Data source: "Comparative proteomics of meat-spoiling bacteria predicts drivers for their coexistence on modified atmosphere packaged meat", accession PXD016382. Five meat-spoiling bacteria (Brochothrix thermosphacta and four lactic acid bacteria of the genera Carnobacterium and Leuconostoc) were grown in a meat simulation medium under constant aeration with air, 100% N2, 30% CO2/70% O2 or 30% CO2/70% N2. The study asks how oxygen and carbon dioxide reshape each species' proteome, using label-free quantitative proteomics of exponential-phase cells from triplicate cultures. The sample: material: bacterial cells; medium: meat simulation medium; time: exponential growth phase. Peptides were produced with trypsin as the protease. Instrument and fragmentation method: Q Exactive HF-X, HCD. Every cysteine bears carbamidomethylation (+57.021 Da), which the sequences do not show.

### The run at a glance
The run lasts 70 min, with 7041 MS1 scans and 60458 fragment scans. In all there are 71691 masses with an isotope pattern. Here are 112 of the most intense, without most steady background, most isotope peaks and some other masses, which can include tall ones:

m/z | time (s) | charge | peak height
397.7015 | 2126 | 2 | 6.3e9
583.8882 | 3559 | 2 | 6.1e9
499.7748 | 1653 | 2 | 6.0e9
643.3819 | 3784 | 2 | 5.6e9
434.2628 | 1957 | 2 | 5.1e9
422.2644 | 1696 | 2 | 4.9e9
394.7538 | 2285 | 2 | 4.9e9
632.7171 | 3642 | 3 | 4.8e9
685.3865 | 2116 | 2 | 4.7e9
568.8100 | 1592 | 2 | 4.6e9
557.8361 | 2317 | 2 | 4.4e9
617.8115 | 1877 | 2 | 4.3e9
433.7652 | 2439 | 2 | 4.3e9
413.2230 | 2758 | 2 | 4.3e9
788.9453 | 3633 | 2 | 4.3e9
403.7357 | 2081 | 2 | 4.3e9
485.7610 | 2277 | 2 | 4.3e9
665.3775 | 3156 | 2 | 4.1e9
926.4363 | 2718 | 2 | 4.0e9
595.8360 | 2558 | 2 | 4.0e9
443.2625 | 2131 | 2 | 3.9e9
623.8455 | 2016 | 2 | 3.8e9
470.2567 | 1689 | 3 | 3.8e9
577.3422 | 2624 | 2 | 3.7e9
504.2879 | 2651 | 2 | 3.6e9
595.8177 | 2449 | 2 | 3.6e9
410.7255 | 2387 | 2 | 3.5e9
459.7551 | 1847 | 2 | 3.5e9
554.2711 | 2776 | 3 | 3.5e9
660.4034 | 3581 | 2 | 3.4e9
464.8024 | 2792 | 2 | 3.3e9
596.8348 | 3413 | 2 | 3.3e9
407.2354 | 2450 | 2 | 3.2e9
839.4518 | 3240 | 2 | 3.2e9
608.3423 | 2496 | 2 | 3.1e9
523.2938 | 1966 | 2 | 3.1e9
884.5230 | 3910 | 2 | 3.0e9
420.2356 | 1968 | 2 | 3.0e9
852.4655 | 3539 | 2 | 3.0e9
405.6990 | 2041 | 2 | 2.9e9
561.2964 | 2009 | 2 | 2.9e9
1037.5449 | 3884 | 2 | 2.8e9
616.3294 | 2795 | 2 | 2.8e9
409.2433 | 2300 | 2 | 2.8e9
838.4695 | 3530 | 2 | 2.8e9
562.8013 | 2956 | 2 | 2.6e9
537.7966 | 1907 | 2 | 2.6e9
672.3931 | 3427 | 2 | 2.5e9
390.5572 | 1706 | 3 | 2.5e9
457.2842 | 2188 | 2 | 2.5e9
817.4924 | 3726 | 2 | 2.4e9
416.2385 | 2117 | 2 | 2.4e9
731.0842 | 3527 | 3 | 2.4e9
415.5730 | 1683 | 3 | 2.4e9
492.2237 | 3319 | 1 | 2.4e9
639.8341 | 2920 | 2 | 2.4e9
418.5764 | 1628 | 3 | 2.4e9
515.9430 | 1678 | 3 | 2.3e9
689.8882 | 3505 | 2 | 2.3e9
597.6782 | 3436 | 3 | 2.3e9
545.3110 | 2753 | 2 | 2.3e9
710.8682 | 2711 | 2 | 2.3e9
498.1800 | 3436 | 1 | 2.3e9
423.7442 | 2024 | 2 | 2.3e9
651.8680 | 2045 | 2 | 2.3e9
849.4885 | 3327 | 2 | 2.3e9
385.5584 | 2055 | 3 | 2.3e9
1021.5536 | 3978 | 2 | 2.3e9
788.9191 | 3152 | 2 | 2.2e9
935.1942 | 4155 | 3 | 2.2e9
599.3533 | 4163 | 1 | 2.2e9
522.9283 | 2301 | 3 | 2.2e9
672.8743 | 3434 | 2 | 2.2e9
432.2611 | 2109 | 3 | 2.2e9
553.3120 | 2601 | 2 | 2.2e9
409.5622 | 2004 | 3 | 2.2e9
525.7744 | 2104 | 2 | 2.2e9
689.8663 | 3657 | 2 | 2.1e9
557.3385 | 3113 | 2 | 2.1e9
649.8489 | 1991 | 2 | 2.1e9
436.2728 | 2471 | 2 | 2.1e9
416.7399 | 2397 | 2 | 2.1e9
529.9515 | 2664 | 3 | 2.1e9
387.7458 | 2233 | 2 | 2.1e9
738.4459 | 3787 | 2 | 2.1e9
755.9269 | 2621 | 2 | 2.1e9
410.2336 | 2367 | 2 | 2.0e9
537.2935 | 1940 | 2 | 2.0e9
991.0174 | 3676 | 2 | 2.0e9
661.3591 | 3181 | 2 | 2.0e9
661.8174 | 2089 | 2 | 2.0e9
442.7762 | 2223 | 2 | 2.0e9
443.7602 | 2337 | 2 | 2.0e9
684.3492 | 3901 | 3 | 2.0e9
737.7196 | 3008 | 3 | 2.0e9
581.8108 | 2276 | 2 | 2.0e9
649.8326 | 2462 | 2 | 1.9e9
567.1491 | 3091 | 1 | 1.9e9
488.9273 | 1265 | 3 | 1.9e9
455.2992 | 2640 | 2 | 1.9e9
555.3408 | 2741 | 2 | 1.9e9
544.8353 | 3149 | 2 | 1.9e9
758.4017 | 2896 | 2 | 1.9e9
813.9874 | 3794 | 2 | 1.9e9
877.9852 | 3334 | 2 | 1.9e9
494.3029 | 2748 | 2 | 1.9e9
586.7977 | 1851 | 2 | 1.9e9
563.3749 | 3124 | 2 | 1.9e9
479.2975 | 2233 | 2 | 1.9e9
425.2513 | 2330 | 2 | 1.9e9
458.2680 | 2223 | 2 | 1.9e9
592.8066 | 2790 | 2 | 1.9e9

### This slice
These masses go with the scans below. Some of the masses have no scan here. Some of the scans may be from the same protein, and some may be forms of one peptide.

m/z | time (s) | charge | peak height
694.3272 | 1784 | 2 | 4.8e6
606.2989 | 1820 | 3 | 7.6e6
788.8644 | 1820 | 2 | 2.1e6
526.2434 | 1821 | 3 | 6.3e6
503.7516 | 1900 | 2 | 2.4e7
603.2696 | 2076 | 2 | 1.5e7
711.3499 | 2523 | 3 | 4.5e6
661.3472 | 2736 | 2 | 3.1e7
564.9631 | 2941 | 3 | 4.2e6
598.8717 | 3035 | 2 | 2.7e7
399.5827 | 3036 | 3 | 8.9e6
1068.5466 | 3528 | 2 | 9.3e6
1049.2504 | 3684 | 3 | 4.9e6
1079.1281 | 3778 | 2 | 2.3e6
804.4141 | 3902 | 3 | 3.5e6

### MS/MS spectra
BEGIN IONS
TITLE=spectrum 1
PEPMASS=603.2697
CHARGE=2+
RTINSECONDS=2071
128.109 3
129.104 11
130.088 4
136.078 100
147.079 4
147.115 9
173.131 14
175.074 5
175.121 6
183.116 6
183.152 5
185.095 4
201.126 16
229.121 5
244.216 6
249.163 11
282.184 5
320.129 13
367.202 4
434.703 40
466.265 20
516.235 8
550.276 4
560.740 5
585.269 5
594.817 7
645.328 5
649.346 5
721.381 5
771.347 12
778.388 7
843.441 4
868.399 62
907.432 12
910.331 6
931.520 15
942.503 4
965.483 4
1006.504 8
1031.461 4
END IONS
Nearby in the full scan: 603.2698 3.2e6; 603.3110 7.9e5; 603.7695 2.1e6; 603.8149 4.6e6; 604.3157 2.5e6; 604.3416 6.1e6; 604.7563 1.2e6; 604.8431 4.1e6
Assignments: 129.104 is y1-H2O; 130.088 is y1-NH3; 136.078 is imm(Y); 147.079 is a2; 147.115 is y1; 175.074 is b2; 320.129 is b3-H2O; 367.202 is y3; 434.703 is y8²⁺; 516.235 is y9²⁺; 771.347 is y7; 868.399 is y8; 1031.461 is y9
Peptide: SSYPGESMGYK
Estimated confidence: firm, 99%
Other candidates: -
Another precursor seems to contribute: VTVEEVNAAM(ox)K, charge 2, m/z 603.81; its peaks: 201.126 is b2; 550.276 is y5; 649.346 is y6; 778.388 is y7; 907.432 is y8; 1006.504 is y9

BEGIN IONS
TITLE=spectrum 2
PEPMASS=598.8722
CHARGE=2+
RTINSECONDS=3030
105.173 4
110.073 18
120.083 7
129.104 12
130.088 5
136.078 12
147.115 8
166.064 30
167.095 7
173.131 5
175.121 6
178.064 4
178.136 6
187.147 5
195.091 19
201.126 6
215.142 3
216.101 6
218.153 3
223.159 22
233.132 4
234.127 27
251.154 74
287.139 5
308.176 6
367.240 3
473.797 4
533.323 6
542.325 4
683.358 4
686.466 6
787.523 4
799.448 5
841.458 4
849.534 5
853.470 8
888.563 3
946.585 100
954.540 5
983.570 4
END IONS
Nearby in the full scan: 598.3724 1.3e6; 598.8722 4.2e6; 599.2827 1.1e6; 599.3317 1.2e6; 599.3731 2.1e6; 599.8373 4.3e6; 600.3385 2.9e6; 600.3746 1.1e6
Assignments: 110.073 is imm(H); 136.078 is imm(Y); 175.121 is y1; 187.147 is int(TL-CO); 215.142 is int(TL); 223.159 is a2; 251.154 is b2; 473.797 is y8²⁺; 533.323 is y9-H2O²⁺; 542.325 is y9²⁺; 686.466 is y6; 849.534 is y7; 946.585 is y8
Peptide: LHPYTLLALR
Estimated confidence: firm, 98%
Other candidates: -

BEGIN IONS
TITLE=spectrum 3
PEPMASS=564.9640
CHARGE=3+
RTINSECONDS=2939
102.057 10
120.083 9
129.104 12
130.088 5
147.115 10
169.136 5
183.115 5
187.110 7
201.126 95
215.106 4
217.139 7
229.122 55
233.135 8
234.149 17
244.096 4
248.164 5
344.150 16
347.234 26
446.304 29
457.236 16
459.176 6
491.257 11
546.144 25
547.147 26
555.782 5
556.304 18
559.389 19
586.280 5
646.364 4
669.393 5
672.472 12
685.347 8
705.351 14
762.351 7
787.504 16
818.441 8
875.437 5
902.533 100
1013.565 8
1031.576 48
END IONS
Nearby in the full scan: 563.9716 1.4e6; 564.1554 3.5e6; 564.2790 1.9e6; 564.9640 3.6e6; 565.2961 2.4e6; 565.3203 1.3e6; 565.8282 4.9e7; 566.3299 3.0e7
Assignments: 102.057 is imm(E); 120.083 is imm(F); 129.104 is y1-H2O; 130.088 is y1-NH3; 147.115 is y1; 244.096 is b2; 248.164 is y2; 705.351 is y6; 762.351 is b6; 818.441 is y7; 875.437 is b7
Peptide: NEKFDQLINDVETK
Estimated confidence: good, 90%
Other candidates: -
Another precursor seems to contribute: VEDDLIVLSK, charge 2, m/z 565.83; its peaks: 229.122 is b2; 234.149 is y2; 344.150 is b3; 347.234 is y3; 446.304 is y4; 459.176 is b4; 559.389 is y5; 672.472 is y6; 685.347 is b6; 787.504 is y7; 902.533 is y8; 1031.576 is y9

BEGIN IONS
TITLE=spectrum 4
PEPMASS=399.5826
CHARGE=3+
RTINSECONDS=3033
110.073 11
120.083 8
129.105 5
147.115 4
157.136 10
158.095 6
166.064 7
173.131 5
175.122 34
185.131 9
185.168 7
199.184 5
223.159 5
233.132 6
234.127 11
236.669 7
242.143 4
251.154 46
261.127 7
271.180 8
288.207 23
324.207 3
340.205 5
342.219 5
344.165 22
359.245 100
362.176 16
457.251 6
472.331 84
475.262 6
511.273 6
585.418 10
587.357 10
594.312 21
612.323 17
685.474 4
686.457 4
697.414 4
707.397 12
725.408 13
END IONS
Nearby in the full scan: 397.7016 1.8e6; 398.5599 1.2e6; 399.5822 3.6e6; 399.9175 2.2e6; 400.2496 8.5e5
Assignments: 110.073 is imm(H); 157.136 is int(LA-CO); 158.095 is y1-NH3; 175.122 is y1; 185.131 is int(LA); 223.159 is a2; 233.132 is int(PY-CO); 236.669 is y4²⁺; 251.154 is b2; 261.127 is int(PY); 271.180 is y2-NH3; 288.207 is y2; 342.219 is y3-NH3; 344.165 is int(PYT-H2O); 359.245 is y3; 362.176 is int(PYT); 472.331 is y4; 475.262 is int(PYTL); 511.273 is b4; 585.418 is y5; 594.312 is b5-H2O; 612.323 is b5; 697.414 is a6; 707.397 is b6-H2O; 725.408 is b6
Peptide: LHPYTLLALR
Estimated confidence: firm, 99%
Other candidates: -

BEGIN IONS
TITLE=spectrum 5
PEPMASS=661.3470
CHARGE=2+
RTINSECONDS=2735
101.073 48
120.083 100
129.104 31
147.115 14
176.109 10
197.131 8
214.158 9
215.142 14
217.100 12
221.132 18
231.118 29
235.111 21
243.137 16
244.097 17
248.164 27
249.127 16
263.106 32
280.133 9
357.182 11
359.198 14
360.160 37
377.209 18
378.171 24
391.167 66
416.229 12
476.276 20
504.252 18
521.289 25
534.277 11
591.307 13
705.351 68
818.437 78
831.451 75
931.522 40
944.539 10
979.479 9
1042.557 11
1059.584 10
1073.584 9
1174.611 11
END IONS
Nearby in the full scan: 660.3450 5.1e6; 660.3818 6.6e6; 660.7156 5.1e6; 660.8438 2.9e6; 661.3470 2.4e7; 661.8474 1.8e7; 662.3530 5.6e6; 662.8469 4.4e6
Compared with scan 3, the neutral mass is about 371.19 Da lighter. The peaks in common include that scan's y1, y2, y6 and y7. Shifted by that mass: that scan's b6 to 391.167 (b3 here), b7 to 504.252 (b4 here).
Assignments: 101.073 is imm(Q); 120.083 is imm(F); 129.104 is y1-H2O; 147.115 is y1; 235.111 is a2; 244.097 is int(DQ); 248.164 is y2; 263.106 is b2; 357.182 is int(DQL); 359.198 is y3-H2O; 377.209 is y3; 391.167 is b3; 476.276 is y4; 504.252 is b4; 521.289 is y9-H2O²⁺; 591.307 is y5; 705.351 is y6; 818.437 is y7; 931.522 is y8; 1042.557 is y9-NH3; 1059.584 is y9; 1174.611 is y10
Peptide: FDQLINDVETK
Estimated confidence: firm, 99%
Other candidates: -
Another precursor seems to contribute: FTELPTVCVQK, charge 2, m/z 661.35; its peaks: 249.127 is b2; 378.171 is b3; 534.277 is y4; 831.451 is y7; 944.539 is y8; 1073.584 is y9

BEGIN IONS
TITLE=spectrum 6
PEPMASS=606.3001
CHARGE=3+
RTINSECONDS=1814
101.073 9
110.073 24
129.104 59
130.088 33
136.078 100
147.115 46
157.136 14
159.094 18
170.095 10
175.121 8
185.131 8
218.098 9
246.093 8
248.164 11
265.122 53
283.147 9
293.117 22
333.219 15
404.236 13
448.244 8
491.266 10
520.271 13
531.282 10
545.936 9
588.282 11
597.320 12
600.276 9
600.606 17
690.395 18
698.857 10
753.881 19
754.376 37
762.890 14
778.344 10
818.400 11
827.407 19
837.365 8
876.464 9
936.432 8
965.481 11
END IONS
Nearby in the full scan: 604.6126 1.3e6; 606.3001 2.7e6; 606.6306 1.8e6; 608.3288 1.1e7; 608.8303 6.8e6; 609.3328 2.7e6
Assignments: 101.073 is imm(Q); 129.104 is y1-H2O; 130.088 is y1-NH3; 136.078 is imm(Y); 147.115 is y1; 159.094 is imm(W); 265.122 is a2; 293.117 is b2; 333.219 is y3; 448.244 is y4; 520.271 is y8²⁺; 690.395 is y6; 698.857 is y11²⁺; 753.881 is y12-H2O²⁺; 754.376 is y12-NH3²⁺; 762.890 is y12²⁺; 778.344 is b6; 818.400 is y13-H2O²⁺; 827.407 is y13²⁺; 876.464 is y7
Peptide: YEQNKDYWNKDSVK
Estimated confidence: firm, 99%
Other candidates: -

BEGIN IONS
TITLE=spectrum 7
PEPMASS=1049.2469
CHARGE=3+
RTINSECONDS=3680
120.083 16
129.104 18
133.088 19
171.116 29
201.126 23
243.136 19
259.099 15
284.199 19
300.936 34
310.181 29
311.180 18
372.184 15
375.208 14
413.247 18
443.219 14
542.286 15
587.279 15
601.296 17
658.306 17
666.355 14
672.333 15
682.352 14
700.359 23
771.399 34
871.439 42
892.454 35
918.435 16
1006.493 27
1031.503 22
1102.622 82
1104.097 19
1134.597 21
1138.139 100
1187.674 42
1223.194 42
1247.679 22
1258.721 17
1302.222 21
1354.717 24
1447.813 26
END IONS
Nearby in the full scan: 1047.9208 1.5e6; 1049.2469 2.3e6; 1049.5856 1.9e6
Assignments: 120.083 is imm(F); 129.104 is y1-H2O; 171.116 is b2; 201.126 is int(VT); 243.136 is int(IE); 259.099 is int(EE); 284.199 is b3; 310.181 is y2; 372.184 is int(IEE); 413.247 is b4; 443.219 is int(AIEE); 542.286 is b5; 666.355 is y5; 682.352 is b7-H2O; 700.359 is b7; 771.399 is b8; 892.454 is y7; 1006.493 is y8; 1102.622 is y19²⁺; 1134.597 is y9; 1138.139 is y20²⁺; 1187.674 is y21²⁺; 1223.194 is y22²⁺; 1247.679 is y10; 1258.721 is y23²⁺; 1302.222 is y24²⁺; 1447.813 is y12
Peptide: VAIEESAAVAPLFVNSVTVLKNPELQDYK at M+1
Estimated confidence: firm, 99%
Other candidates: -

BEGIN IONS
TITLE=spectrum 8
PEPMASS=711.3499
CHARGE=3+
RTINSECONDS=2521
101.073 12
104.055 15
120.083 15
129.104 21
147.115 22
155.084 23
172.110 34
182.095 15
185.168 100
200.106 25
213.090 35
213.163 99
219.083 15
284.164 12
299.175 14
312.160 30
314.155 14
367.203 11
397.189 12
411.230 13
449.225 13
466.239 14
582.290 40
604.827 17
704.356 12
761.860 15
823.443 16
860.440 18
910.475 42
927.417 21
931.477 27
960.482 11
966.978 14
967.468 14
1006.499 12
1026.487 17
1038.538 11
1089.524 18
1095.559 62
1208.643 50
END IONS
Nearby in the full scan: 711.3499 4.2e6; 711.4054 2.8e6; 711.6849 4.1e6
Assignments: 101.073 is a1; 120.083 is imm(F); 129.104 is y1-H2O; 147.115 is y1; 172.110 is a2; 182.095 is b2-H2O; 200.106 is b2; 466.239 is y8²⁺; 761.860 is y13²⁺; 860.440 is y7; 931.477 is y8; 966.978 is y17²⁺
Peptide: QAPDVVFSNNEAAQEHFTK
Estimated confidence: good, 90%
Other candidates: -
Another precursor seems to contribute: VILGQSLQSQGYK, charge 2, m/z 710.90; its peaks: 213.163 is b2; 367.203 is y3; 823.443 is y7; 910.475 is y8; 1038.538 is y9; 1095.559 is y10; 1208.643 is y11

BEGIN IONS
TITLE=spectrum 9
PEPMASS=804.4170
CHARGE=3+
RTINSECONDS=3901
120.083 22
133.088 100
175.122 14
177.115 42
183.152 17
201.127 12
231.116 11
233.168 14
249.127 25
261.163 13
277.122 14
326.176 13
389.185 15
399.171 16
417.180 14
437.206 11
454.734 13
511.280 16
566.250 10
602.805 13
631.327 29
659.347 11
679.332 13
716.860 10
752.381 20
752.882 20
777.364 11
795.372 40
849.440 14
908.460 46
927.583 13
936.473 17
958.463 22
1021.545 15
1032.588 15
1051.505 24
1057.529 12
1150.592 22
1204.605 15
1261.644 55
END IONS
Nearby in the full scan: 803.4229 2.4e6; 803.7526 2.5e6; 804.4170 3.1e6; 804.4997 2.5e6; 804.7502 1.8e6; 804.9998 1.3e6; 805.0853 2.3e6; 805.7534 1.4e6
Assignments: 175.122 is y1; 326.176 is int(PLD); 389.185 is b7-H2O²⁺; 437.206 is y3; 454.734 is b8²⁺; 511.280 is b9²⁺; 566.250 is y4; 631.327 is y11²⁺; 679.332 is y5; 777.364 is b7-H2O; 795.372 is b7; 849.440 is y7; 908.460 is b8; 936.473 is y8; 1021.545 is b9; 1051.505 is y9; 1150.592 is b10; 1261.644 is y11
Peptide: HLDNESVLIEPLDSGLLEMMR
Estimated confidence: firm, 99%
Other candidates: -

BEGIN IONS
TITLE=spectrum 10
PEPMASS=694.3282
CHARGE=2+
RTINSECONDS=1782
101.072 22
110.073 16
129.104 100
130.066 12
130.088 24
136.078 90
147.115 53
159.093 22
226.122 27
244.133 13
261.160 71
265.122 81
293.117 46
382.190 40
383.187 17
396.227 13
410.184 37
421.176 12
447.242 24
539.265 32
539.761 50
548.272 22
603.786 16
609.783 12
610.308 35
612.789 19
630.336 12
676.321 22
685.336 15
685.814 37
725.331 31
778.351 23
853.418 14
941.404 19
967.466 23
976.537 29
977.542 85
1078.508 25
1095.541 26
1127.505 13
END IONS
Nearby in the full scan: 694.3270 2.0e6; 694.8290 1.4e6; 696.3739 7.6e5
Compared with scan 6, the neutral mass is about 429.24 Da lighter. The peaks in common include that scan's b2, b6 and y1. Shifted by that mass, divided by the ion's charge: scan 6's y6 to 261.160 (y2 here), y12²⁺ to 548.272 (y8²⁺ here), y13²⁺ to 612.789 (y9²⁺ here).
Assignments: 101.072 is imm(Q); 129.104 is y1-H2O; 130.088 is y1-NH3; 136.078 is imm(Y); 147.115 is y1; 159.093 is imm(W); 244.133 is y2-NH3; 261.160 is y2; 265.122 is a2; 293.117 is b2; 421.176 is b3; 447.242 is y3; 539.265 is y8-H2O²⁺; 539.761 is y8-NH3²⁺; 548.272 is y8²⁺; 603.786 is y9-H2O²⁺; 610.308 is y4; 612.789 is y9²⁺; 685.814 is prec-NH3²⁺; 725.331 is y5; 778.351 is b6; 853.418 is y6; 941.404 is b7; 967.466 is y7; 1078.508 is y8-NH3; 1095.541 is y8; 1127.505 is b8
Peptide: YEQNKDYWNK
Estimated confidence: firm, 99%
Other candidates: -

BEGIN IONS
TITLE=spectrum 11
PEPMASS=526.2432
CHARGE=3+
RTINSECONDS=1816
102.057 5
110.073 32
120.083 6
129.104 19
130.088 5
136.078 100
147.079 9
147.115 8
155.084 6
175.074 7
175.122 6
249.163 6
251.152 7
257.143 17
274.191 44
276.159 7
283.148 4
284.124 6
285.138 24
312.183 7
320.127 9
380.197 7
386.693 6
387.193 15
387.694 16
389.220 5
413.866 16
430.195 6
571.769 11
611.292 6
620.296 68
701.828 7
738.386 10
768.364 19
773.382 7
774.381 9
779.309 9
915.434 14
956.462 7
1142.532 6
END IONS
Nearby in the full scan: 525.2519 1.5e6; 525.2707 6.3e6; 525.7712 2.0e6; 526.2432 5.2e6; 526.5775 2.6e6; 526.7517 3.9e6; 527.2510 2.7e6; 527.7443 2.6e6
Relative to scan 1, this peptide measures about 371.18 Da heavier. The peaks in common include that scan's b2 and y1. Moved by the same mass, divided by the ion's charge: that scan's y3 to 738.386 (y6 here), y7 to 1142.532 (y10 here), y8²⁺ to 620.296 (y11²⁺ here), y9²⁺ to 701.828 (y12²⁺ here).
Assignments: 102.057 is imm(E); 129.104 is y1-H2O; 130.088 is y1-NH3; 136.078 is imm(Y); 147.079 is a2; 147.115 is y1; 155.084 is int(PG); 175.074 is b2; 276.159 is y2; 320.127 is b3-H2O; 413.866 is y11³⁺; 571.769 is y10²⁺; 611.292 is y11-H2O²⁺; 620.296 is y11²⁺; 701.828 is y12²⁺; 738.386 is y6; 956.462 is y8; 1142.532 is y10
Peptide: SSYPGESMGYKNEK
Estimated confidence: firm, 99%
Other candidates: -

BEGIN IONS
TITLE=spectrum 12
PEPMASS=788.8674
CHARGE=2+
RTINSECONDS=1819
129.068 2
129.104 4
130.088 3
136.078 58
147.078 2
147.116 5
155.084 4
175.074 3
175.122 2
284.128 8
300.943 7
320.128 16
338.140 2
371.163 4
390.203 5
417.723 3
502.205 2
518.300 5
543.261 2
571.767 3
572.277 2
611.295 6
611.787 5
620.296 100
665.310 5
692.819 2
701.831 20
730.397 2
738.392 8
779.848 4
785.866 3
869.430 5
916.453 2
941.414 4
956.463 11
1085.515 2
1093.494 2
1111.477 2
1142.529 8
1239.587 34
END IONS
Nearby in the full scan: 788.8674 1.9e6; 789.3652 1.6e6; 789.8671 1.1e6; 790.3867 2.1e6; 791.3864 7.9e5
Same neutral mass as scan 11, in a different charge state and at about the same time. Recurring here: scan 11's b2, y1, y6, y8, y10, y10²⁺, y11²⁺ and y12²⁺.
Assignments: 129.104 is y1-H2O; 130.088 is y1-NH3; 136.078 is imm(Y); 147.078 is a2; 147.116 is y1; 155.084 is int(PG); 175.074 is b2; 284.128 is int(PGE); 320.128 is b3-H2O; 338.140 is b3; 371.163 is int(PGES); 390.203 is y3; 502.205 is int(PGESM); 518.300 is y4; 543.261 is y9²⁺; 571.767 is y10²⁺; 611.295 is y11-H2O²⁺; 611.787 is y11-NH3²⁺; 620.296 is y11²⁺; 692.819 is y12-H2O²⁺; 701.831 is y12²⁺; 738.392 is y6; 779.848 is prec-H2O²⁺; 869.430 is y7; 956.463 is y8; 1085.515 is y9; 1142.529 is y10; 1239.587 is y11
Peptide: SSYPGESMGYKNEK
Estimated confidence: good, 90%
Other candidates: -

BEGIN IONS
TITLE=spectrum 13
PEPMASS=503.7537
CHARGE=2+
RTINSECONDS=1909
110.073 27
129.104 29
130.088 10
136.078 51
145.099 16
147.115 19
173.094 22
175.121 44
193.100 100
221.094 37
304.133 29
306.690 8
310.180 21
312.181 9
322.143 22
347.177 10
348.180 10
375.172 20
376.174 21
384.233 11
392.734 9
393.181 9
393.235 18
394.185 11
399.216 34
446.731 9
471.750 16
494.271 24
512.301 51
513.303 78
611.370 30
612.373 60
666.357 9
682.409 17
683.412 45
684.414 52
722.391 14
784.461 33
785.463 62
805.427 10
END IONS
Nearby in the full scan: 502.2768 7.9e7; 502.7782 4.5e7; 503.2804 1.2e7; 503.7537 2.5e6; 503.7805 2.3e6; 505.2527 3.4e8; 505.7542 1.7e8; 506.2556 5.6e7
Assignments: 130.088 is y1-NH3; 136.078 is imm(Y); 147.115 is y1; 310.180 is y2; 446.731 is y7²⁺; 666.357 is y5
Peptide: NPELQDYK
Estimated confidence: good, 90%
Other candidates: -

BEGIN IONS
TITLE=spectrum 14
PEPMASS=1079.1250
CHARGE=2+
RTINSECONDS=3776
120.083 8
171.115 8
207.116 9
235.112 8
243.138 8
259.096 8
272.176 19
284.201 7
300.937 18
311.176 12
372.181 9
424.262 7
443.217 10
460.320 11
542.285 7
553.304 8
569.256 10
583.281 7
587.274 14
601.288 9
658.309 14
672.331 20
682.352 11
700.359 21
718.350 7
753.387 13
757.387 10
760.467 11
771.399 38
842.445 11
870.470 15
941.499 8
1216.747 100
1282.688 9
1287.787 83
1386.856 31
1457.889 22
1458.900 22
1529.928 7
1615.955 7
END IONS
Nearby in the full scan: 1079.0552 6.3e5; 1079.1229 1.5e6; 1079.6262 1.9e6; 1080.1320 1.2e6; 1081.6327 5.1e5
Assignments: 120.083 is imm(F); 171.115 is b2; 243.138 is int(IE); 259.096 is int(EE); 284.201 is b3; 372.181 is int(IEE); 443.217 is int(AIEE); 460.320 is y4; 542.285 is b5; 682.352 is b7-H2O; 700.359 is b7; 753.387 is b8-H2O; 760.467 is y7; 771.399 is b8; 870.470 is b9; 941.499 is b10; 1216.747 is y11; 1287.787 is y12; 1386.856 is y13; 1457.889 is y14; 1458.900 is y14 isotope; 1615.955 is y16
Peptide: VAIEESAAVAPLFVNSVTVLK
Estimated confidence: good, 90%
Other candidates: -

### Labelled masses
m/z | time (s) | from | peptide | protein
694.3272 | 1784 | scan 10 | YEQNKDYWNK | Peptide ABC transporter substrate-binding protein (A0A1D2LU74)
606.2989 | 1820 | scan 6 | YEQNKDYWNKDSVK | Peptide ABC transporter substrate-binding protein (A0A1D2LU74)
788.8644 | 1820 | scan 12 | SSYPGESMGYKNEK | Peptide ABC transporter substrate-binding protein (A0A1D2LU74)
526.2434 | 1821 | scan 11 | SSYPGESMGYKNEK | Peptide ABC transporter substrate-binding protein (A0A1D2LU74)
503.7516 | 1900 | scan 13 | NPELQDYK | Peptide ABC transporter substrate-binding protein (A0A1D2LU74)
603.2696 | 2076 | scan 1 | SSYPGESMGYK | Peptide ABC transporter substrate-binding protein (A0A1D2LU74)
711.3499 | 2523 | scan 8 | QAPDVVFSNNEAAQEHFTK | Peptide ABC transporter substrate-binding protein (A0A1D2LU74)
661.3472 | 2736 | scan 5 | FDQLINDVETK | Peptide ABC transporter substrate-binding protein (A0A1D2LU74)
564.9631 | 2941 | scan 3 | NEKFDQLINDVETK | Peptide ABC transporter substrate-binding protein (A0A1D2LU74)
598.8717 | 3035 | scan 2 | LHPYTLLALR | Peptide ABC transporter substrate-binding protein (A0A1D2LU74)
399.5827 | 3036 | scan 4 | LHPYTLLALR | Peptide ABC transporter substrate-binding protein (A0A1D2LU74)
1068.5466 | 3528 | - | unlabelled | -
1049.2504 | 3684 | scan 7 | VAIEESAAVAPLFVNSVTVLKNPELQDYK at M+1 | Peptide ABC transporter substrate-binding protein (A0A1D2LU74)
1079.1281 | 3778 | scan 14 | VAIEESAAVAPLFVNSVTVLK | Peptide ABC transporter substrate-binding protein (A0A1D2LU74)
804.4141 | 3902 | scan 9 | HLDNESVLIEPLDSGLLEMMR | Antitermination protein BlgG (A0A1D2KK67)

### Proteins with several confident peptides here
- Scans 1, 2, 3, 4, 5, 6, 7, 8, 10, 11, 12, 13 and 14: 11 peptides of Peptide ABC transporter substrate-binding protein (CNY62_04355, A0A1D2LU74). These scans cover residues 237-250, 368-386, 470-494 and 512-550 of its 556 residues.